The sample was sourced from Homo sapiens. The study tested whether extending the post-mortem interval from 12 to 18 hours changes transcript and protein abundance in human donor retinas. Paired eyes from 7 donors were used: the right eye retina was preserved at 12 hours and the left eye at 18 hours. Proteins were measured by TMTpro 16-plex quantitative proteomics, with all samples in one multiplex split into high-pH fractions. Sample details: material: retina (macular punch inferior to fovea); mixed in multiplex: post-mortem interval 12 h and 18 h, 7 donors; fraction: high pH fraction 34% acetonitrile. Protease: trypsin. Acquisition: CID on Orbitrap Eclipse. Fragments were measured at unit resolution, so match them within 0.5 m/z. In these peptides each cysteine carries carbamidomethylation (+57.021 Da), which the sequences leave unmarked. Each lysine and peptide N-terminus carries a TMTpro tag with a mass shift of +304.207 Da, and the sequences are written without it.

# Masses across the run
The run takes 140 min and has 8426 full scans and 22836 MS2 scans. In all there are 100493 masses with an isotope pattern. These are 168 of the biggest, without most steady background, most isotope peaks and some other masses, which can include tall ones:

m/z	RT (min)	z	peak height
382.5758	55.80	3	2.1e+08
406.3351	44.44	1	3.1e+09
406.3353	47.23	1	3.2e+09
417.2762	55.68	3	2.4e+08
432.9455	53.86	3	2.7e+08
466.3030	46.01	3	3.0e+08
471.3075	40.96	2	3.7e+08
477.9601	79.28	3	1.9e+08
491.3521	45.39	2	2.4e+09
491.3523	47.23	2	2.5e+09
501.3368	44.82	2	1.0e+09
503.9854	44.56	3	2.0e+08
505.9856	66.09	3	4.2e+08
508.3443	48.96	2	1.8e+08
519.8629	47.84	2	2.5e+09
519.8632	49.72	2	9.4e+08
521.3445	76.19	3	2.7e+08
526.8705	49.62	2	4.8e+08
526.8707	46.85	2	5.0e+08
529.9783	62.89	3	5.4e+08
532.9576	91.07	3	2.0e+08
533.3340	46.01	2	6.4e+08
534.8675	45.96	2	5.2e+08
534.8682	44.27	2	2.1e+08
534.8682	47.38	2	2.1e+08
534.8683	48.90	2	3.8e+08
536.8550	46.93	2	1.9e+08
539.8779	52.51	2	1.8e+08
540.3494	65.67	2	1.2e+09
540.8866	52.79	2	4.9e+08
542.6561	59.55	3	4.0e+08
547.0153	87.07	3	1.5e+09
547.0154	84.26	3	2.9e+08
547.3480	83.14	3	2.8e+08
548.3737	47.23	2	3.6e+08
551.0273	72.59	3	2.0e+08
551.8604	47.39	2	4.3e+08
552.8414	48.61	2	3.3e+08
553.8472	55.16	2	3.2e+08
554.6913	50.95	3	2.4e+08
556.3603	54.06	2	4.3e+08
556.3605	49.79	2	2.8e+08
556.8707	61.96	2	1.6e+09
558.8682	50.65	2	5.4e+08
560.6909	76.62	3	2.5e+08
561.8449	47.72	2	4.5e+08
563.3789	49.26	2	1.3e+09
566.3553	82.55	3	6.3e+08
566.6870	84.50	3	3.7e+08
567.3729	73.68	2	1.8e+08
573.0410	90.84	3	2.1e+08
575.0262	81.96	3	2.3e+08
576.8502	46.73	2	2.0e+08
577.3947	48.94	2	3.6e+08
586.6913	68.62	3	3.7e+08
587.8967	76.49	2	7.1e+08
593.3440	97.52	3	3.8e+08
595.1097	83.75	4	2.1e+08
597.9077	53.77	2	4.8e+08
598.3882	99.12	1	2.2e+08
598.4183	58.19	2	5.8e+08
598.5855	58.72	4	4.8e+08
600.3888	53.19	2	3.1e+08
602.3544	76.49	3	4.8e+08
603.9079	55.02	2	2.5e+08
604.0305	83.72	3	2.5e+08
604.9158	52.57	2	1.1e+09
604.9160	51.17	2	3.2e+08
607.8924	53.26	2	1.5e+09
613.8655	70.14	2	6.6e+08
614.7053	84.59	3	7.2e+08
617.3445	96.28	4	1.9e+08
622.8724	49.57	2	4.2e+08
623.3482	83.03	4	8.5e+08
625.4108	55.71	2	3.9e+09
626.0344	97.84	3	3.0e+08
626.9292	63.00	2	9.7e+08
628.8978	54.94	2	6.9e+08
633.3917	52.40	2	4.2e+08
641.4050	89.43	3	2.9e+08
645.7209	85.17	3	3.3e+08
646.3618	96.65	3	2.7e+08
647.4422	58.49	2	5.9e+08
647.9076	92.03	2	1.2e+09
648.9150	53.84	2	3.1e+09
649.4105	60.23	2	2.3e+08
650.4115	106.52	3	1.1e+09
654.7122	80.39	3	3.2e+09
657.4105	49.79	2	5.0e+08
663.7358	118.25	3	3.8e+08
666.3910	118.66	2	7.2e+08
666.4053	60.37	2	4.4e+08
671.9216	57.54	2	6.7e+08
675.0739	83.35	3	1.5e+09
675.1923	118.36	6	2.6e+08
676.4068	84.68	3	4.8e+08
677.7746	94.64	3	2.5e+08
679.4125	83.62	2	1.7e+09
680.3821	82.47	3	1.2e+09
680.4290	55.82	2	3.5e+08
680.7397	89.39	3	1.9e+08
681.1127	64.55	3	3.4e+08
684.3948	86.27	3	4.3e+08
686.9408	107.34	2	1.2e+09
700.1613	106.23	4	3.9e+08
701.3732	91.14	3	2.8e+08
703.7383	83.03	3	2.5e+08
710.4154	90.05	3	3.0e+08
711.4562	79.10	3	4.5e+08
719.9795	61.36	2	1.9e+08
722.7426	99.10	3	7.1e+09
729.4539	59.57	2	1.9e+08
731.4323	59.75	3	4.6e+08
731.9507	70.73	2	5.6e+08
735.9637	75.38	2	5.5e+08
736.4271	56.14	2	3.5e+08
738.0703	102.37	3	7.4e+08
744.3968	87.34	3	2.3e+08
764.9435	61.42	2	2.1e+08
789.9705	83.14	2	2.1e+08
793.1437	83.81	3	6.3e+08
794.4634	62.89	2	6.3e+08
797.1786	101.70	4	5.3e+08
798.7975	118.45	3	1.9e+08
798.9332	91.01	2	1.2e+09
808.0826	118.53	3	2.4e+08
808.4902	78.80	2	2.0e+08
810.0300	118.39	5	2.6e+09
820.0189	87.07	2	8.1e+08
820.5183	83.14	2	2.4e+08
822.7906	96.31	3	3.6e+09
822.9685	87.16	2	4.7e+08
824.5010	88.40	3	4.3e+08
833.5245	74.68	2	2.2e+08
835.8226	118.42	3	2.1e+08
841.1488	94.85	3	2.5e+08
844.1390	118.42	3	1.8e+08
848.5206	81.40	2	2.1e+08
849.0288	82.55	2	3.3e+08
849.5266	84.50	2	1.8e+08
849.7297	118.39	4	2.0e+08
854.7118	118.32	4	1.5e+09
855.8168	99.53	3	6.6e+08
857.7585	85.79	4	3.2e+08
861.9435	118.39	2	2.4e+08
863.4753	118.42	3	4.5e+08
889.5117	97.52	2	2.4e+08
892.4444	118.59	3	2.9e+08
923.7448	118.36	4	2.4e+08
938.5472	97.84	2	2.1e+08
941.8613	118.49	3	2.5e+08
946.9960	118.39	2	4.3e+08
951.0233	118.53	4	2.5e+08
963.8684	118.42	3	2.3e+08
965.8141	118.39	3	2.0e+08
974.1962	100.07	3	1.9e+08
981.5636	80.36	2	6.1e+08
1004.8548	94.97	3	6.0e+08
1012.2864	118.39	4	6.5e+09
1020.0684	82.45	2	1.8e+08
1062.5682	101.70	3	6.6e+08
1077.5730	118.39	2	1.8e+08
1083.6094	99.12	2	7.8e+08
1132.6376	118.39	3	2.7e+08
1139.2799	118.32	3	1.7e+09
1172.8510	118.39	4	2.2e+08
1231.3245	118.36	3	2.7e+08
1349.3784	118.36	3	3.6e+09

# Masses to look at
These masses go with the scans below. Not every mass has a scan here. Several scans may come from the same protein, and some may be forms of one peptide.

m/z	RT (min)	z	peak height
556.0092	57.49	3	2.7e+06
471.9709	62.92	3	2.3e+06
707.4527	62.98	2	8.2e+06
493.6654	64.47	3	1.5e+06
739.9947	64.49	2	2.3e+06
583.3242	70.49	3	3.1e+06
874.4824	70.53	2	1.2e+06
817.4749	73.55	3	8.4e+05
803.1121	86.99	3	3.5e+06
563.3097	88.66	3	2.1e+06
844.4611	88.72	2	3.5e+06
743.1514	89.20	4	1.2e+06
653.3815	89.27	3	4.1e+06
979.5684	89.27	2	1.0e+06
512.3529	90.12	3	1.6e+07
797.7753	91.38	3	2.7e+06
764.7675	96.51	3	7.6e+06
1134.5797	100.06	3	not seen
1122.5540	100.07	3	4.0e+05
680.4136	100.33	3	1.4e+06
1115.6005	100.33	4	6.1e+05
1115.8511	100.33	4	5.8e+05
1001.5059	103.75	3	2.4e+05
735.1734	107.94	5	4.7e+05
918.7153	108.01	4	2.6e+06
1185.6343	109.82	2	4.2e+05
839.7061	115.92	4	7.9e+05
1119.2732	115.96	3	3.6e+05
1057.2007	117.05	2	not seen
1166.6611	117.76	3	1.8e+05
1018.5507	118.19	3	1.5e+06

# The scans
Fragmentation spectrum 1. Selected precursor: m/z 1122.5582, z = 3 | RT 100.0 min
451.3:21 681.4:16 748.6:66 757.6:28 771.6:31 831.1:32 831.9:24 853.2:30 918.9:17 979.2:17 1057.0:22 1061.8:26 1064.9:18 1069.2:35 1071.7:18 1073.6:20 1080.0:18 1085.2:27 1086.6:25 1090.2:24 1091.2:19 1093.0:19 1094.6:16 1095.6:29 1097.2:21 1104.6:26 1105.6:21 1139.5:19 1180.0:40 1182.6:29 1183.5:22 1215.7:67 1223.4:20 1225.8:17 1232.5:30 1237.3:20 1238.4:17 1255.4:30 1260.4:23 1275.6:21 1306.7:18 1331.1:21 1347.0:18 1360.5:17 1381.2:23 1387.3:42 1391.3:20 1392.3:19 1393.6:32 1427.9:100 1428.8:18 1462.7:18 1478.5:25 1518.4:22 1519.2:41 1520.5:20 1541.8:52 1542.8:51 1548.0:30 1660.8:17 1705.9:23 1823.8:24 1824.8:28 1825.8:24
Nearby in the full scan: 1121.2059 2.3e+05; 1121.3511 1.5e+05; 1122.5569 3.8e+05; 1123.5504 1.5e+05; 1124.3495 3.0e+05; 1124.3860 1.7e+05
Candidate: TEPYCAICTLFYPYCQALQTEK with an M+1 precursor
Estimated probability: 55%
Protein: Lysine-specific demethylase 4B (KDM4B, O94953), if the peptide is right
Peak annotations: 1541.8 y10 | 1542.8 y10 isotope | 1393.6 b20++ | 831.1 b11++ | 771.6 y10++ | 853.2 y11++ | 1824.8 b12 isotope | 757.6 b10++ | 1104.6 y7-NH3 or y15-H2O++ | 1823.8 b12 | 451.3 y1 | 1139.5 b7 | 1660.8 b11 | 681.4 y3

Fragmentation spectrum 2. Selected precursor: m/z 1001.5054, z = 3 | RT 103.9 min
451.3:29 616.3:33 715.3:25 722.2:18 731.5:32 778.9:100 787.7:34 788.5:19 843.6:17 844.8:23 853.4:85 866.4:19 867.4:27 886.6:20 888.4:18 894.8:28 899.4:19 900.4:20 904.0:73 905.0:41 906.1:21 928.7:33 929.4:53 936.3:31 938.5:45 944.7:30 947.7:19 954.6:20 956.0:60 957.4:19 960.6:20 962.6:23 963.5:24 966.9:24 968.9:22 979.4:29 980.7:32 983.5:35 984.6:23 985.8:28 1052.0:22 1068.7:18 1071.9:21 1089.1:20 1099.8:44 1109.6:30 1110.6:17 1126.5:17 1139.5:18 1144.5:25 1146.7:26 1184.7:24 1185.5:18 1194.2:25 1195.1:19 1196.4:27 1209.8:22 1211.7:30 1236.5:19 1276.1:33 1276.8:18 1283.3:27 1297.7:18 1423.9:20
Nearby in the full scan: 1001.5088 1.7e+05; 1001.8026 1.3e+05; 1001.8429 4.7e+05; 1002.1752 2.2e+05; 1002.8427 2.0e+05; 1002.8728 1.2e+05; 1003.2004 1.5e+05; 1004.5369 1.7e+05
Candidate: DACFTSLM(ox)NTLMTSLPALVQQQGR
Estimated probability: 80%
Other candidates: DACFTSLMNTLM(ox)TSLPALVQQQGR, probability 10%
Localization is not certain.
Protein: Neurochondrin (NCDN, Q9UBB6)
Peak annotations for the first candidate: 853.4 b12++ | 904.0 b13++ | 938.5 b14-H2O++ | 1099.8 b7 | 616.3 y5 | 731.5 b10++ | 1109.6 y10 | 1194.2 b19++ | 1144.5 b18++ | 715.3 y6 | 899.4 y8 or b5 | 947.7 b14++ | 1297.7 y12 | 1110.6 y10 isotope

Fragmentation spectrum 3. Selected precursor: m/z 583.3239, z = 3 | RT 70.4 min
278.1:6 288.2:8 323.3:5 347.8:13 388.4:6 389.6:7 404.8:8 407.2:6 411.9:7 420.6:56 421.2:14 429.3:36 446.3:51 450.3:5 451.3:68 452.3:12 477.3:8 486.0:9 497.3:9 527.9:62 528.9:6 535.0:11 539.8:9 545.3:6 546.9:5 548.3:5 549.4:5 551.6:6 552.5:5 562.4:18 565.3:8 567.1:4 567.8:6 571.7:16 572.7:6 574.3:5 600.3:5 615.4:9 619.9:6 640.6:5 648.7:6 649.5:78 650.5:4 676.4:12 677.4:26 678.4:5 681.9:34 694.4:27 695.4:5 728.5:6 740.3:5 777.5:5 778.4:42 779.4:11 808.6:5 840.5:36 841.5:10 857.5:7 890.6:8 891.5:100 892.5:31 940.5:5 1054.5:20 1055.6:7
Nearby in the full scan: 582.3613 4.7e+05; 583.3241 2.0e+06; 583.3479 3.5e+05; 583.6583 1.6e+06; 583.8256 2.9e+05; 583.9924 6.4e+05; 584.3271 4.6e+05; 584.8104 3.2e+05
Candidate: FYYIYNEK
Estimated probability: 99%
Protein: Complement C3 (C3, P01024)
Peak annotations: 891.5 b4 | 649.5 b7++ | 451.3 y1 | 527.9 b5++ | 446.3 b4++ | 778.4 b3 | 429.3 y4++ | 892.5 b4 isotope | 694.4 y3 | 677.4 y3-NH3 | 1054.5 b5 | 562.4 y2-H2O | 347.8 y3++ | 676.4 y3-H2O | 779.4 b3 isotope | 486.0 y5++ | 615.4 b2 | 1055.6 b5 isotope | 857.5 y4 | 678.4 y3-NH3 isotope | 695.4 y3 isotope

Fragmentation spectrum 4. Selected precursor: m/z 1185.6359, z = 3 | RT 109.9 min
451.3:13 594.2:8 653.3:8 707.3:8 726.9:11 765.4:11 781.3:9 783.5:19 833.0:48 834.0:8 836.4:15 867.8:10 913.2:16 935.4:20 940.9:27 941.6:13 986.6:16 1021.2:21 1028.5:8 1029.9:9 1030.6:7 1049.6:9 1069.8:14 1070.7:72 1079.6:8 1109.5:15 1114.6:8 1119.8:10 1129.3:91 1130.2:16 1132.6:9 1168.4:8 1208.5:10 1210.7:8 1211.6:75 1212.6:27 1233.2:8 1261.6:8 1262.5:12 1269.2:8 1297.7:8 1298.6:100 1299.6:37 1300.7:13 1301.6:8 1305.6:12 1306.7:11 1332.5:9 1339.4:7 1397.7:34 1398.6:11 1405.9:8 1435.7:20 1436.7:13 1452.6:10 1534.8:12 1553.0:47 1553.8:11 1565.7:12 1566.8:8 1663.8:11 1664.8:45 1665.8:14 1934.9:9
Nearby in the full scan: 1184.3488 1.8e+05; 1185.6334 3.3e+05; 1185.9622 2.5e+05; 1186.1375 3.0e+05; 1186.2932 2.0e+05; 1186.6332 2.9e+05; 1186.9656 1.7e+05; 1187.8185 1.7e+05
Candidate: PLSYPQTDVFLVCFSVVSPSSFENVK
Estimated probability: 90%
Protein: Cell division control protein 42 homolog (CDC42, P60953)
Peak annotations: 1298.6 y9 | 1129.3 b17++ | 1211.6 y8 | 1070.7 b16-H2O++ | 833.0 b12++ | 1553.0 b25++ | 1664.8 b12 | 1299.6 y9 isotope | 1397.7 y10 | 1212.6 y8 isotope | 1021.2 b15-H2O++ | 1435.7 b10-NH3 | 783.5 b11++ or y12-H2O++ | 913.2 b13++ | 986.6 b14++ or y15-H2O++ | 1665.8 b12 isotope | 1436.7 b10-NH3 isotope | 451.3 y1 | 1565.7 b11 | 1305.6 b9 | 1306.7 b9 isotope | 765.4 b4 | 726.9 b10++ | 1398.6 y10 isotope | 1452.6 b10 | 1029.9 b15++ | 1079.6 b16++ | 653.3 b9++ | 1114.6 y7

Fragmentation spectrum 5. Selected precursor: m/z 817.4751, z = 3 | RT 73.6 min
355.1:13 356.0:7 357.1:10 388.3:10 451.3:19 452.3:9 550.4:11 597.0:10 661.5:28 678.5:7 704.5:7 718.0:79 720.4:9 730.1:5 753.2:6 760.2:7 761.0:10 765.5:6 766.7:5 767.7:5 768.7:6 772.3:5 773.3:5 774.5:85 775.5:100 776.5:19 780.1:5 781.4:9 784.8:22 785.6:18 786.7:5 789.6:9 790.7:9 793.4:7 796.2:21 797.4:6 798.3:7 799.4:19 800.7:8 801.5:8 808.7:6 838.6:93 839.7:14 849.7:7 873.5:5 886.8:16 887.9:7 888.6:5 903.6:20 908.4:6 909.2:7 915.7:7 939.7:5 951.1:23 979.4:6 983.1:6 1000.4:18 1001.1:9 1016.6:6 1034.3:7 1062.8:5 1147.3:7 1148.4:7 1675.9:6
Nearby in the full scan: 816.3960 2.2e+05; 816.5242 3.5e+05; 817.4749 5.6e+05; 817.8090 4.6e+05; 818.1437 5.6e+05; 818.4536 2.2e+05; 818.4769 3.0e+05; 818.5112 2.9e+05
Candidate: VHQYFNVELIQPGAVK
Estimated probability: 99%
Protein: Complement C3 (C3, P01024)
Peak annotations: 775.5 y5 | 838.6 b11++ | 774.5 b10++ | 718.0 b9++ | 661.5 b8++ or y4-NH3 | 951.1 b14++ | 903.6 y6 | 451.3 y1 | 776.5 y5 isotope | 1000.4 b15++ | 886.8 b12++ or y6-NH3 | 550.4 y2 | 597.0 b7++ | 388.3 y5++ | 915.7 b13++ | 678.5 y4 | 1675.9 b11 | 765.5 b10-H2O++ | 1016.6 y7 | 979.4 b5

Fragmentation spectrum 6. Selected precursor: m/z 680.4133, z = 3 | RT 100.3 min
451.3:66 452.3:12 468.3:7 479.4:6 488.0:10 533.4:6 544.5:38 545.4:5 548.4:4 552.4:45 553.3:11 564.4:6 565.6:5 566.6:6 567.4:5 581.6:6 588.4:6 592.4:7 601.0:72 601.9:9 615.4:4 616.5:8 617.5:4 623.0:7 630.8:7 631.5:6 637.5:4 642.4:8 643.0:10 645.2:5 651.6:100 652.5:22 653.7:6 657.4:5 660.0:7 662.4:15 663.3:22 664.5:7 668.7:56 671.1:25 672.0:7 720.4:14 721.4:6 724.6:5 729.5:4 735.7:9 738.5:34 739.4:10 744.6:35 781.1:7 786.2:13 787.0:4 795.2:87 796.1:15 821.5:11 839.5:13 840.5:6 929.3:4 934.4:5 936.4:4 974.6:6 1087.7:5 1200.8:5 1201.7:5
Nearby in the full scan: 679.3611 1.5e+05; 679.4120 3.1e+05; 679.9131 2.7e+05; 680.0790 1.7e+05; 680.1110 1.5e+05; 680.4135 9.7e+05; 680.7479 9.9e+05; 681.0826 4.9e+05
Candidate: AVLSIADLLTGETK
Estimated probability: 99%
Protein: Dedicator of cytokinesis protein 4 (DOCK4, Q8N1I0)
Peak annotations: 651.6 b10++ | 795.2 b13++ | 601.0 b9++ | 451.3 y1 | 552.4 y2 | 544.5 b8++ | 744.6 b12++ | 738.5 y4 | 671.1 b11-H2O++ | 663.3 y3-H2O | 720.4 y4-H2O | 786.2 b13-H2O++ | 839.5 y5 | 452.3 y1 isotope | 553.3 y2 isotope | 821.5 y5-H2O | 488.0 b7++ | 739.4 y4 isotope | 735.7 b12-H2O++ | 533.4 y7++ | 840.5 y5 isotope | 588.4 b3 | 974.6 b7 | 1200.8 b9 | 657.4 b4-H2O | 1087.7 b8

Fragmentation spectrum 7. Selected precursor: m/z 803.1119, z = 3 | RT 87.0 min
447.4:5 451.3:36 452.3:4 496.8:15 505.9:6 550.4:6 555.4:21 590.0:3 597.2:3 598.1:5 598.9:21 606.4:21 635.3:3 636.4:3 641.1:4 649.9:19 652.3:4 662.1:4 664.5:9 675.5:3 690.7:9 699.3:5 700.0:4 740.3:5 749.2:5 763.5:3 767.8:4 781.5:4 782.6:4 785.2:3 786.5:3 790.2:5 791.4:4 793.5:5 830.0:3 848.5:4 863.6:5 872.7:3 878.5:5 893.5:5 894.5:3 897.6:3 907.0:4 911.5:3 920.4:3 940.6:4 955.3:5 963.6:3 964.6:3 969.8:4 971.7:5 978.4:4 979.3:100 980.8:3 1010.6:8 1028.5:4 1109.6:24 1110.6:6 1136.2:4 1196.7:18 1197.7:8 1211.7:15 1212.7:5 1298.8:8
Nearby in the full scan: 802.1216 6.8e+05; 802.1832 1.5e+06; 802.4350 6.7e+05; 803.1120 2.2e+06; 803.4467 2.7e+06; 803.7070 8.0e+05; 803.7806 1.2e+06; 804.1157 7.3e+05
Relative to scan 4, this peptide measures about 1147.57 Da lighter. The peaks in common include that scan's y1, y8 and y9. Shifted by that mass, divided by the ion's charge: that scan's b17++ to 555.4 (b7++ here), b25++ to 979.3 (b15++ here).
Candidate: LVCFSVVSPSSFENVK
Estimated probability: 99%
Protein: Cell division control protein 42 homolog (CDC42, P60953)
Peak annotations: 979.3 b15++ | 451.3 y1 | 1109.6 b7 | 606.4 y8++ | 598.9 b8++ | 555.4 b7++ | 649.9 y9++ | 1196.7 b8 | 1211.7 y8 | 664.5 y3 | 1298.8 y9 | 1010.6 b6 | 1197.7 b8 isotope | 550.4 y2 | 1110.6 b7 isotope | 893.5 b5-H2O | 1212.7 y8 isotope | 793.5 y4 | 940.6 y5 | 452.3 y1 isotope | 894.5 b5-H2O isotope | 911.5 b5

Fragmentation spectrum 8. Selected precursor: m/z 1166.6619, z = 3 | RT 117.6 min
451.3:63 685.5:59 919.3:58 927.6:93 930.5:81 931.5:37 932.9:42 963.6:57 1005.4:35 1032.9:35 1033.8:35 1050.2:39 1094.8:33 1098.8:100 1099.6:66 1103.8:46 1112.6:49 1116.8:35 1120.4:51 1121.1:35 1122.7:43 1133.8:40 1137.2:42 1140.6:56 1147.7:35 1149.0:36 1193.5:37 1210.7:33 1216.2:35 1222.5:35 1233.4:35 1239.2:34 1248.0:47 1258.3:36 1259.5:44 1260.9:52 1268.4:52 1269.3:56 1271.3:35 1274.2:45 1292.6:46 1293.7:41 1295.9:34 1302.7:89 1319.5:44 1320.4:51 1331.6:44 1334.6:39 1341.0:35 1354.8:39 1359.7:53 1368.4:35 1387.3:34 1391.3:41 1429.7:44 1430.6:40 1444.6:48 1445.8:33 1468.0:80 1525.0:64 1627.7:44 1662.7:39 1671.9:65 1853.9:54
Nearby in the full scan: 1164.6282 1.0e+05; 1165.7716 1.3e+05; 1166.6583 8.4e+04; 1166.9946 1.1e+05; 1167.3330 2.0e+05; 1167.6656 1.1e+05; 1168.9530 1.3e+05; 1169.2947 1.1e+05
Candidate: EVANLVQDTLGSLPTILHVDDSLQAIK
Estimated probability: 99%
Protein: Dedicator of cytokinesis protein 4 (DOCK4, Q8N1I0)
Peak annotations: 927.6 y14++ or y23+++ | 930.5 b6 | 1468.0 b25++ | 451.3 y1 | 685.5 y16+++ | 963.6 y6 | 1853.9 y14 | 1268.4 b21++ | 1112.6 y18++ | 1444.6 b11 | 1292.6 y9 | 1103.8 b18++ | 1429.7 y10 | 1293.7 y9 isotope | 1430.6 y10 isotope | 1334.6 y22++ | 931.5 b6 isotope | 1193.5 y8 | 1368.4 b23++ | 1210.7 b20++

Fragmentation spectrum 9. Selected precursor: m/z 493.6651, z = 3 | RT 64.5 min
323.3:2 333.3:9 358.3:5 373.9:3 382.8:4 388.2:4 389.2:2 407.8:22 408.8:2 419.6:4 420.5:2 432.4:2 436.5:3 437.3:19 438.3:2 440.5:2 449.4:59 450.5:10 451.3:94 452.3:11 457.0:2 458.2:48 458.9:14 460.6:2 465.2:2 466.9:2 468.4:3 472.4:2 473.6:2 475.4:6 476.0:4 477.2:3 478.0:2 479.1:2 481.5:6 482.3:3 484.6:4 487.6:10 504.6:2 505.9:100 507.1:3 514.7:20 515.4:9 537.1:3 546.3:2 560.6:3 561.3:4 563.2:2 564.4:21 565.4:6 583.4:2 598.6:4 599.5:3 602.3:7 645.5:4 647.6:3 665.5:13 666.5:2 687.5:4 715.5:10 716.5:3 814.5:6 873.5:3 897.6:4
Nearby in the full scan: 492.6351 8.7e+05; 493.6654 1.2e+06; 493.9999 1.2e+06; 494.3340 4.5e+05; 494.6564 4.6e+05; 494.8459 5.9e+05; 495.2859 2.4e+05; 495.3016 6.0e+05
Candidate: TPVIVTLK
Estimated probability: 99%
Protein: Hypoxia up-regulated protein 1 (HYOU1, Q9Y4L1)
Peak annotations: 505.9 b7-H2O++ | 451.3 y1 | 449.4 b6-H2O++ | 458.2 b6++ | 407.8 b5++ | 564.4 y2 | 514.7 b7++ | 665.5 y3 | 452.3 y1 isotope | 487.6 prec-H2O+++ | 715.5 b4 | 333.3 y3++ | 602.3 b3 | 565.4 y2 isotope | 475.4 a2 | 814.5 b5 | 897.6 b6-H2O | 382.8 y4++ | 716.5 b4 isotope | 666.5 y3 isotope

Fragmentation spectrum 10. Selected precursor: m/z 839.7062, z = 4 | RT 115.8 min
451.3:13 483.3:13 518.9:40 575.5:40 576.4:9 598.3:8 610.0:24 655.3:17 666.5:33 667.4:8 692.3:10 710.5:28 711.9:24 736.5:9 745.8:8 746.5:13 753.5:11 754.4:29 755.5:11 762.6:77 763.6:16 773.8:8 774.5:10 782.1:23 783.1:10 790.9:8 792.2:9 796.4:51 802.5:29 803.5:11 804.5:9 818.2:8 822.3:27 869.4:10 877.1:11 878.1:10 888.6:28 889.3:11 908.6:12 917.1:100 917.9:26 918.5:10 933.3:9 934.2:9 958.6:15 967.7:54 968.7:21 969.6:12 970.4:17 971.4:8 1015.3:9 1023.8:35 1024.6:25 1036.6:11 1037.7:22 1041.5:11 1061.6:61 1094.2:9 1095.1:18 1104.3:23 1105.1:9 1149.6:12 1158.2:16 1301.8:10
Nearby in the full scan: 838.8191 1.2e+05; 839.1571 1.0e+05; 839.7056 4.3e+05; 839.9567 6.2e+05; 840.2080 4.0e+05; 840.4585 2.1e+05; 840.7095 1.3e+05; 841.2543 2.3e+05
Candidate: ALALEYALCLTGDGLAHLQATDPQQLLR
Estimated probability: 99%
Protein: Endoplasmic reticulum transmembrane helix translocase (ATP13A1, Q9HD20)
Peak annotations: 917.1 y17++ | 762.6 b11++ | 967.7 y18++ | 518.9 b7++ | 575.5 b8++ | 1023.8 y19++ | 802.5 b5 or y14++ | 754.4 y6 | 888.6 y16++ | 710.5 y12++ | 1104.3 y20++ | 1037.7 b17++ | 970.4 y8 | 655.3 b4-H2O or b9++ | 1158.2 b19++ | 1149.6 b8 | 755.5 y6 isotope | 1041.5 y9 | 1036.6 b7 | 877.1 b14++ | 1301.8 b22++ | 869.4 y7 | 1094.2 b18++ | 736.5 y6-H2O or y20+++ | 971.4 y8 isotope

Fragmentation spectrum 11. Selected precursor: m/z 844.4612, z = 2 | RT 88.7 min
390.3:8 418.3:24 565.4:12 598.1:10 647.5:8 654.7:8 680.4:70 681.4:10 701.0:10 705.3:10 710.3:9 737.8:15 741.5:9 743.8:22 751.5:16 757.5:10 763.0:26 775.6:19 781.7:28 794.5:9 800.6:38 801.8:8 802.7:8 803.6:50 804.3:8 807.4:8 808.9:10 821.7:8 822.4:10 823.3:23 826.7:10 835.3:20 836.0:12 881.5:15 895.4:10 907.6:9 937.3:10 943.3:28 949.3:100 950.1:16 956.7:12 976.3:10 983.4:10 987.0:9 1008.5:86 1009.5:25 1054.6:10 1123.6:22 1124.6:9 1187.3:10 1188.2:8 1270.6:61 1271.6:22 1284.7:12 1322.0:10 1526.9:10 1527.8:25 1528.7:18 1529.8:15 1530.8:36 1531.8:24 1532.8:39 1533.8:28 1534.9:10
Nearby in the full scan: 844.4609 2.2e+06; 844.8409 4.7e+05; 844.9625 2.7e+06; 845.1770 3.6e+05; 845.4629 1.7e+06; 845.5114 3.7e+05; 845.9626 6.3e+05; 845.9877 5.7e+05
Candidate: IFDAVGFTFPNR
Estimated probability: 99%
Protein: Neurochondrin (NCDN, Q9UBB6)
Peak annotations: 1008.5 y9 | 680.4 b3 | 1270.6 y11 | 1009.5 y9 isotope | 418.3 b1 | 1123.6 y10 | 1271.6 y11 isotope | 835.3 prec-H2O++ | 751.5 b4 | 565.4 b2 | 1284.7 b9-H2O | 681.4 b3 isotope | 822.4 a5 | 1054.6 b7 | 1124.6 y10 isotope | 907.6 b6 | 390.3 a1

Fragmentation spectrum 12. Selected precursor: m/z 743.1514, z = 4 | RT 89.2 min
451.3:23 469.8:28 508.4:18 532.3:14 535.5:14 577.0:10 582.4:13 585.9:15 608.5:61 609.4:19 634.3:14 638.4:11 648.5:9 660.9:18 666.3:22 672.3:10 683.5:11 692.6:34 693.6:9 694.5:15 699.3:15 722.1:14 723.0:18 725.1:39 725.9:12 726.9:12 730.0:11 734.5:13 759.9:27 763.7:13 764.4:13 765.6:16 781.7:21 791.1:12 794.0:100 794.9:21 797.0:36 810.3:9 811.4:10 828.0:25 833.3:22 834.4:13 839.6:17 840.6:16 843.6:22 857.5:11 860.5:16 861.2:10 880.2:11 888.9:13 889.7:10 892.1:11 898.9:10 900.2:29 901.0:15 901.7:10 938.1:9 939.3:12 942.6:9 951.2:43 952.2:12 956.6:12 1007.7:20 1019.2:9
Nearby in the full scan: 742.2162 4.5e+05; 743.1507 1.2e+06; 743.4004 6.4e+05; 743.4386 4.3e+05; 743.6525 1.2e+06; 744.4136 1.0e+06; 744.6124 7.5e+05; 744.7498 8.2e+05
Candidate: TNYSSVLTNVGAALHGFHDVMK
Estimated probability: 99%
Protein: Protein phosphatase 1 regulatory subunit 21 (PPP1R21, Q6ZMI0)
Peak annotations: 794.0 y12++ | 951.2 y15++ | 797.0 b20+++ | 692.6 b10++ | 451.3 y1 | 843.6 y13++ | 1007.7 y16++ | 765.6 y11++ | 582.4 y2 | 956.6 b6 | 857.5 b5 | 1019.2 b17++

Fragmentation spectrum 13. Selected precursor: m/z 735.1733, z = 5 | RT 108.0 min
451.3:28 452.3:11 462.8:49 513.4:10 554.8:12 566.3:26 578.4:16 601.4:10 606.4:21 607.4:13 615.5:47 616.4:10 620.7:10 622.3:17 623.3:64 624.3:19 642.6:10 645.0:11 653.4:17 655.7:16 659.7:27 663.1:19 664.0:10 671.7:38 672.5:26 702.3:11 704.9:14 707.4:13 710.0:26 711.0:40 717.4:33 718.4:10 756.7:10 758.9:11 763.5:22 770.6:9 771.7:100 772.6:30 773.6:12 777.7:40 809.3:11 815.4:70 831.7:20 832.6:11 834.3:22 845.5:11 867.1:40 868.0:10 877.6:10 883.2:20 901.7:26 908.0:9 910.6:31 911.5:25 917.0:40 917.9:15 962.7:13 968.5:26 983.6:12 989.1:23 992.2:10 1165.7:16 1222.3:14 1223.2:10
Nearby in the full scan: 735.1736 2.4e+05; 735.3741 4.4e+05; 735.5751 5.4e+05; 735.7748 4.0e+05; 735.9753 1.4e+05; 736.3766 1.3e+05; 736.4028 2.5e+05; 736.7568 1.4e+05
Candidate: GVFHGIENFINEASYM(ox)SILGM(ox)TPGFGDK
Estimated probability: 99%
Protein: Glutamate dehydrogenase 1, mitochondrial (GLUD1, P00367)
Peak annotations: 623.3 y3 | 462.8 y6++ | 615.5 y9++ | 867.1 b13++ | 910.6 b14++ | 451.3 y1 | 710.0 b10++ | 566.3 y2 | 831.7 b12++ | 624.3 y3 isotope | 653.4 b9++ | 1165.7 b18++ | 1222.3 b19++ | 452.3 y1 isotope | 513.4 y7++ | 992.2 b15++ | 770.6 y4

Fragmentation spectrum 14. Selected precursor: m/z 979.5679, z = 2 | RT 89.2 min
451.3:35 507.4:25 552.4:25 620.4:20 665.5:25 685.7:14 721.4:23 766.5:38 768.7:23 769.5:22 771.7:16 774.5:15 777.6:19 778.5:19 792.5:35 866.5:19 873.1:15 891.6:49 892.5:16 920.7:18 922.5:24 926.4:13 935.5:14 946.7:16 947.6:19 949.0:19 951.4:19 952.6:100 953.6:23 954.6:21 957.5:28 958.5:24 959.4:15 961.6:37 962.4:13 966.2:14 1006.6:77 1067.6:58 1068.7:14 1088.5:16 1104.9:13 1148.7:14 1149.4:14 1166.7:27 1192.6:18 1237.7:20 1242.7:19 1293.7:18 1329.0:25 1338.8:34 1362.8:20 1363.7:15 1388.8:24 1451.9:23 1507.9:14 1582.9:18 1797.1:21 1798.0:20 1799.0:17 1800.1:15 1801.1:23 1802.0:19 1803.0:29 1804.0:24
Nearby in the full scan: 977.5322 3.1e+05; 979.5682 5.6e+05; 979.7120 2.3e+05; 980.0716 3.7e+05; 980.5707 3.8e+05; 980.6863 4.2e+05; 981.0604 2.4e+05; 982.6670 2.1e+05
Candidate: AMLTAVDWTLTK
Estimated probability: 99%
Protein: Endoplasmic reticulum transmembrane helix translocase (ATP13A1, Q9HD20)
Peak annotations: 952.6 y5 | 1006.6 b7 | 1067.6 y6 | 891.6 b6 | 766.5 y4 | 451.3 y1 | 792.5 b5 | 1338.8 y9 | 1166.7 y7 | 665.5 y3 | 552.4 y2 | 507.4 b2 | 1388.8 b10-H2O | 1451.9 y10 | 953.6 y5 isotope | 721.4 b4 | 620.4 b3 | 1237.7 y8 | 1293.7 b9 | 1192.6 b8 | 1582.9 y11 | 892.5 b6 isotope | 774.5 b5-H2O | 1068.7 y6 isotope | 935.5 y5-NH3 | 1148.7 y7-H2O | 1507.9 b11

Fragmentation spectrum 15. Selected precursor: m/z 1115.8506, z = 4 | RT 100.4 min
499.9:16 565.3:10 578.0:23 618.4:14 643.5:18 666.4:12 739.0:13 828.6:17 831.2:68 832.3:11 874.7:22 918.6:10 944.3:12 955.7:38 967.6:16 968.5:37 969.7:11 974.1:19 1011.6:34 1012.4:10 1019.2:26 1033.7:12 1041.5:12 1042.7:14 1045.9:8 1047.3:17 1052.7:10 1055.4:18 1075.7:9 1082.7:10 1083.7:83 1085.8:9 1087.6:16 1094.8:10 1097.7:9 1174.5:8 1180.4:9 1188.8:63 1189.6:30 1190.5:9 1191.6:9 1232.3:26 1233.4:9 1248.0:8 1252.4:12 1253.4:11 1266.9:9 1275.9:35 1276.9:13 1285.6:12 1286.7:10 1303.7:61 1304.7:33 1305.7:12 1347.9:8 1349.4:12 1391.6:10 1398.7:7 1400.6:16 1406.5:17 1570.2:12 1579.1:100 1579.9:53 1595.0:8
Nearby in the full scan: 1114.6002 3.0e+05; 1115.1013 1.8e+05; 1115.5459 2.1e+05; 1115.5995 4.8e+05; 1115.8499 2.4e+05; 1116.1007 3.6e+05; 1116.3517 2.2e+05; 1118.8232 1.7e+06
Candidate: ISLPITSSSLPTFNFSSPEITTSSPSPINSSQALTNK with an M+1 precursor
Estimated probability: 98%
Protein: Nuclear pore complex protein Nup153 (NUP153, P49790)
Peak annotations: 1579.1 y27++ | 831.2 y13++ | 1188.8 y20++ | 1303.7 b10 | 955.7 b15++ | 968.5 y16++ | 1275.9 y22++ | 1304.7 b10 isotope | 1019.2 y17++ | 1232.3 y21++ | 874.7 y14++ | 828.6 b5 | 1406.5 y24++ | 1400.6 b24++ or b11 | 618.4 b3 | 739.0 y11++ | 1349.4 y23++ | 666.4 y3 | 1285.6 b10-H2O | 1286.7 b10-H2O isotope | 565.3 y2 | 1075.7 y18++ or a8 | 1266.9 y9 or y22-H2O++ | 1347.9 b23-H2O++

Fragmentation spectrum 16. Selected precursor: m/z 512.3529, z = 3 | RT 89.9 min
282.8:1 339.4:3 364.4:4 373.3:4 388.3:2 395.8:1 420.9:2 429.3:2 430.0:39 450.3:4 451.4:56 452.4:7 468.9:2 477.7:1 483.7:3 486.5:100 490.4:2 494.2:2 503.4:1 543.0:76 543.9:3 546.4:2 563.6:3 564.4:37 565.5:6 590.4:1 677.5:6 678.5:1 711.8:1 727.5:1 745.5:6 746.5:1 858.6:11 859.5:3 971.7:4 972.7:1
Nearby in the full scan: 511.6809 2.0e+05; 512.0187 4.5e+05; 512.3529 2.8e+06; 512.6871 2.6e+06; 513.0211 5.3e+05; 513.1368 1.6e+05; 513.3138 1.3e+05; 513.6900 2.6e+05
Candidate: IVEVLLIK
Estimated probability: 75%
Other candidates: LVVELLIK, probability 25%
More than one peptide fits the precursor and some of the fragments.
Protein: RNA binding motif protein, X-linked-like-1 (RBMXL1, Q96E39), if the peptide is right
Peak annotations for the first candidate: 486.5 b6++ | 543.0 b7++ | 451.4 y1 | 430.0 b5++ | 564.4 y2 | 858.6 b5 | 452.4 y1 isotope | 565.5 y2 isotope | 677.5 y3 | 745.5 b4 | 364.4 b4-H2O++ | 971.7 b6 | 373.3 b4++ | 339.4 y3++ | 859.5 b5 isotope | 420.9 b5-H2O++ | 678.5 y3 isotope | 746.5 b4 isotope | 972.7 b6 isotope

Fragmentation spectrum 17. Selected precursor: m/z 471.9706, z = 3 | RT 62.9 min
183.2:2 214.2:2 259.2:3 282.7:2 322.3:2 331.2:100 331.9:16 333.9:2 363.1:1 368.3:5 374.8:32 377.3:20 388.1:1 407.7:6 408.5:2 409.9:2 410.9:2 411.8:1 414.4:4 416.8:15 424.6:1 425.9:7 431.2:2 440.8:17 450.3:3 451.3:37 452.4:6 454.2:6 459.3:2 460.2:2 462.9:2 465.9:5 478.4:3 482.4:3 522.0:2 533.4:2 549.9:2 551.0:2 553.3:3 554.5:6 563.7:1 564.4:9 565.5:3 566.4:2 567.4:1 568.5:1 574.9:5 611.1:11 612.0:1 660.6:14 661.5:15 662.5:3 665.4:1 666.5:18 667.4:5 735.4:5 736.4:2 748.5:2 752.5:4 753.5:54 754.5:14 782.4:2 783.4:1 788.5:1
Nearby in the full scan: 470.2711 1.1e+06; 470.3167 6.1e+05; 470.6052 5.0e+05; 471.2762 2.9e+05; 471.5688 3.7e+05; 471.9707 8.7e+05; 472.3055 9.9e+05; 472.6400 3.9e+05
Candidate: TFISPIK
Estimated probability: 99%
Protein: Complement C3 (C3, P01024)
Peak annotations: 331.2 y3++ | 753.5 b4 | 451.3 y1 | 374.8 y4++ | 377.3 b4++ | 666.5 b3 | 416.8 b5-H2O++ | 661.5 y3 | 754.5 b4 isotope | 564.4 y2 | 425.9 b5++ | 452.4 y1 isotope | 735.4 b4-H2O | 368.3 b4-H2O++ | 667.4 b3 isotope | 553.3 b2 | 662.5 y3 isotope | 565.5 y2 isotope | 482.4 b6++ | 431.2 y5++ | 736.4 b4-H2O isotope

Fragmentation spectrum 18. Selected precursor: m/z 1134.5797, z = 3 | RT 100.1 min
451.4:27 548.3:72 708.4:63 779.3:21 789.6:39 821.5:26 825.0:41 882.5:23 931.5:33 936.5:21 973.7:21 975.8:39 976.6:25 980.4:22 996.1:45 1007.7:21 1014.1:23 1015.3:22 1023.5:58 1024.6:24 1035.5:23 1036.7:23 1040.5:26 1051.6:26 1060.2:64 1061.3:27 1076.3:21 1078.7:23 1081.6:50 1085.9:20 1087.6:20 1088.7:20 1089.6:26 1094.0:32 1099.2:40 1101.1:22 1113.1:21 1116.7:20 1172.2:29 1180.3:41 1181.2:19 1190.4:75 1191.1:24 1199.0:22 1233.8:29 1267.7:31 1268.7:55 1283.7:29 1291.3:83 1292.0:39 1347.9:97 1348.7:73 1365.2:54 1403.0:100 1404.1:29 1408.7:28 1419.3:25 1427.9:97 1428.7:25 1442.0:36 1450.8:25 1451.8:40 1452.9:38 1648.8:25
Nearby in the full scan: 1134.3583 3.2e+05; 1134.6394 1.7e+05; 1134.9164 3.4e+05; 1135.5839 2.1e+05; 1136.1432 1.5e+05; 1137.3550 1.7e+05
Candidate: AIHYALNCCGLAGGVEQFISDICPK
Estimated probability: 99%
Protein: CD9 antigen (CD9, P21926)
Peak annotations: 1347.9 b22++ | 1427.9 b23++ | 1291.3 b21++ | 1190.4 b19++ | 548.3 y2 | 1060.2 b17++ | 708.4 y3 | 1023.5 y6 | 996.1 b16++ | 825.0 b12++ | 789.6 b4 or b11++ | 931.5 b15++ | 1233.8 b20++ | 1283.7 y8 | 451.4 y1 | 821.5 y4 | 1648.8 b12 | 1024.6 y6 isotope | 973.7 b6 | 936.5 y5 | 1087.6 b7

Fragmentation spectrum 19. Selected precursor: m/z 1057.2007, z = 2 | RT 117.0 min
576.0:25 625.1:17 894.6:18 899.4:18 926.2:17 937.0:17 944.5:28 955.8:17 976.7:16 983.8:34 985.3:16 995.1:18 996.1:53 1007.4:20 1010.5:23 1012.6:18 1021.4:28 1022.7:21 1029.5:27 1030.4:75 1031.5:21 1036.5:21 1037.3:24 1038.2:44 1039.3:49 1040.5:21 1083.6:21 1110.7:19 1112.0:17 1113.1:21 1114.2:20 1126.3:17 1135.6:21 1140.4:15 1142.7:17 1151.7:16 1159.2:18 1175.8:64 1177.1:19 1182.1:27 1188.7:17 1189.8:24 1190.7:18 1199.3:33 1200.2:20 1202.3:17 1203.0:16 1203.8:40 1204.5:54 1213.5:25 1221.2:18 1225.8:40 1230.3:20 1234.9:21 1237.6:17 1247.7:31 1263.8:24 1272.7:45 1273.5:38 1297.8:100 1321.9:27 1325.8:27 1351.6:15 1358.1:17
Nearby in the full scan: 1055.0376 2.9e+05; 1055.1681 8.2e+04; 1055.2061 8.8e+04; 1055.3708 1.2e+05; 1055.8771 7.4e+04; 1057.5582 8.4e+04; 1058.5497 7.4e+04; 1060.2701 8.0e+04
Candidate: no peptide assigned

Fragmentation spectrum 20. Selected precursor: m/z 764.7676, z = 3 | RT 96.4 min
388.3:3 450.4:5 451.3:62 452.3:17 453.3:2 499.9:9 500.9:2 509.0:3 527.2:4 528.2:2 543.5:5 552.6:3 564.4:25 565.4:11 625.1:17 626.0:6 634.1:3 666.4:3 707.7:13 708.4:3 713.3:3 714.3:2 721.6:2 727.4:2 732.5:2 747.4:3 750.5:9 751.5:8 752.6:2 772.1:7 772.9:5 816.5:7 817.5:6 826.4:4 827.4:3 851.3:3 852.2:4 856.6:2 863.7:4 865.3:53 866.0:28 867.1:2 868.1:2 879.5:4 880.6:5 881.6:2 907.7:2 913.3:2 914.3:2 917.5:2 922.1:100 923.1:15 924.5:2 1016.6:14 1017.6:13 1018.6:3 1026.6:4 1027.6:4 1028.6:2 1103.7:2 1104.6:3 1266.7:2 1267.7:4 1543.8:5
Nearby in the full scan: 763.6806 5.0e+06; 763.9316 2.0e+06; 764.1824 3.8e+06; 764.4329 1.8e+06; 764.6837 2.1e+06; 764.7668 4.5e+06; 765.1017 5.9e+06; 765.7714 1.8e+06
Candidate: LNAGGVTVSYFEWLK
Estimated probability: 99%
Protein: Glutamate dehydrogenase 1, mitochondrial (GLUD1, P00367) (or a close relative)
Peak annotations: 451.3 y1 | 865.3 b13++ | 564.4 y2 | 452.3 y1 isotope | 625.1 b10-H2O++ | 1016.6 b8 | 707.7 b11++ | 565.4 y2 isotope | 499.9 b8-H2O++ | 750.5 y3 | 772.1 b12++ | 816.5 b6 | 450.4 b7-H2O++ | 879.5 y4 | 1026.6 y5 | 634.1 b10++ | 509.0 b8++ | 552.6 b9++ | 1266.7 b10 | 1103.7 b9 | 917.5 b7

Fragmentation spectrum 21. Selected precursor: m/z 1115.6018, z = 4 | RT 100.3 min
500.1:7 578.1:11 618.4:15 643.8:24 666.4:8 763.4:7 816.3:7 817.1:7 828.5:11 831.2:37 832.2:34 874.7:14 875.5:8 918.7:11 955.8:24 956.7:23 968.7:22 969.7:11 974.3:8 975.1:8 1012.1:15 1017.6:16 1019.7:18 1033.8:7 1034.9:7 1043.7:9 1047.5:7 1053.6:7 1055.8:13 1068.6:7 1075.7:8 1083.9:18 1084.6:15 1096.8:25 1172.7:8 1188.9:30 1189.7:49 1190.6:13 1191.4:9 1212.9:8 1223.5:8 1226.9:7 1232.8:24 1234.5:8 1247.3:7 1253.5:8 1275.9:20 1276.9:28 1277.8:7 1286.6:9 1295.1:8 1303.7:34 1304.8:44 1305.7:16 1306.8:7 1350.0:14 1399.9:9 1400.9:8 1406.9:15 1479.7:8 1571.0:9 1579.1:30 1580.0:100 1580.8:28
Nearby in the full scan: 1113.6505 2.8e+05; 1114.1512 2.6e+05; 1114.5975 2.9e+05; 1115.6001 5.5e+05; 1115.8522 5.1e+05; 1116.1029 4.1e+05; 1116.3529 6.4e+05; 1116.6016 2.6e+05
Candidate: ISLPITSSSLPTFNFSSPEITTSSPSPINSSQALTNK
Estimated probability: 90%
Protein: Nuclear pore complex protein Nup153 (NUP153, P49790)
Peak annotations: 831.2 y13++ | 1303.7 b10 | 1579.1 y27++ | 1188.9 y20++ | 968.7 y16++ | 1275.9 y22++ | 618.4 b3 | 874.7 y14++ | 828.5 b5 | 1075.7 y18++ or a8 | 666.4 y3 | 1172.7 b9-H2O | 1479.7 y25++ | 1047.5 y7-H2O

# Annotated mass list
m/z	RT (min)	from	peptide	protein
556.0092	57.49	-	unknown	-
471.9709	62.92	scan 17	TFISPIK	C3
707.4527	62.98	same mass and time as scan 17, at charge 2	TFISPIK	C3
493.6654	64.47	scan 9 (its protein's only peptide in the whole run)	TPVIVTLK	HYOU1 (rests on one peptide)
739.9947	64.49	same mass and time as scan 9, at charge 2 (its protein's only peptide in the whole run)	TPVIVTLK	HYOU1 (rests on one peptide)
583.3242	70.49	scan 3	FYYIYNEK	C3
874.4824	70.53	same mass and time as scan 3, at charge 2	FYYIYNEK	C3
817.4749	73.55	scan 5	VHQYFNVELIQPGAVK	C3
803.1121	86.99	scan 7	LVCFSVVSPSSFENVK	CDC42
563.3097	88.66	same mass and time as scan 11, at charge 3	IFDAVGFTFPNR	NCDN
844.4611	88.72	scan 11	IFDAVGFTFPNR	NCDN
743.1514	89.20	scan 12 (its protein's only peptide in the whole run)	TNYSSVLTNVGAALHGFHDVMK	PPP1R21 (rests on one peptide)
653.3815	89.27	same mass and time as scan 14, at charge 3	AMLTAVDWTLTK	ATP13A1
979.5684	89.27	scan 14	AMLTAVDWTLTK	ATP13A1
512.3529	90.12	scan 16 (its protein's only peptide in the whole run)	IVEVLLIK (uncertain)	RBMXL1, if the peptide is right (rests on one peptide)
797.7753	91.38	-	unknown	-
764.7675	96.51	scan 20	LNAGGVTVSYFEWLK	GLUD1 (or a close relative)
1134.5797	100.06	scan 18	AIHYALNCCGLAGGVEQFISDICPK	CD9
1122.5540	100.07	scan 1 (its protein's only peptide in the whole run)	TEPYCAICTLFYPYCQALQTEK with an M+1 precursor (uncertain)	KDM4B, if the peptide is right (rests on one peptide)
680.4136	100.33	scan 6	AVLSIADLLTGETK	DOCK4
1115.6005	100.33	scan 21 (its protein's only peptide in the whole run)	ISLPITSSSLPTFNFSSPEITTSSPSPINSSQALTNK	NUP153 (rests on one peptide)
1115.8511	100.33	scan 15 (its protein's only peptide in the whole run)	ISLPITSSSLPTFNFSSPEITTSSPSPINSSQALTNK with an M+1 precursor	NUP153 (rests on one peptide)
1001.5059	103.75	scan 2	DACFTSLM(ox)NTLMTSLPALVQQQGR (site uncertain)	NCDN
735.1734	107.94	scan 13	GVFHGIENFINEASYM(ox)SILGM(ox)TPGFGDK	GLUD1
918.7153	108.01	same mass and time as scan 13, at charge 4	GVFHGIENFINEASYM(ox)SILGM(ox)TPGFGDK	GLUD1
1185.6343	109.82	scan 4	PLSYPQTDVFLVCFSVVSPSSFENVK	CDC42
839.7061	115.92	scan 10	ALALEYALCLTGDGLAHLQATDPQQLLR	ATP13A1
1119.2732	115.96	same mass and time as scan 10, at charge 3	ALALEYALCLTGDGLAHLQATDPQQLLR	ATP13A1
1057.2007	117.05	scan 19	unknown	-
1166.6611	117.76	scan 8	EVANLVQDTLGSLPTILHVDDSLQAIK	DOCK4
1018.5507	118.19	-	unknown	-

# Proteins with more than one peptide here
- Scans 2 and 11: 2 peptides of Neurochondrin (NCDN, Q9UBB6). These scans cover residues 76-87 and 539-562 of its 729 residues.
- Scans 3, 5 and 17: 3 peptides of Complement C3 (C3, P01024). These scans cover residues 242-249, 1463-1478 and 1583-1589 of its 1663 residues.
- Scans 4 and 7: 2 peptides of Cell division control protein 42 homolog (CDC42, P60953). These scans cover residues 69-94 of its 191 residues.
- Scans 6 and 8: 2 peptides of Dedicator of cytokinesis protein 4 (DOCK4, Q8N1I0). These scans cover residues 304-317 and 782-808 of its 1966 residues.
- Scans 10 and 14: 2 peptides of Endoplasmic reticulum transmembrane helix translocase (ATP13A1, Q9HD20). These scans cover residues 593-604 and 802-829 of its 1204 residues.
- Scans 13 and 20: 2 peptides of Glutamate dehydrogenase 1, mitochondrial (GLUD1, P00367). These scans cover residues 275-302 and 430-444 of its 558 residues. 1 of the peptides could also come from a close relative.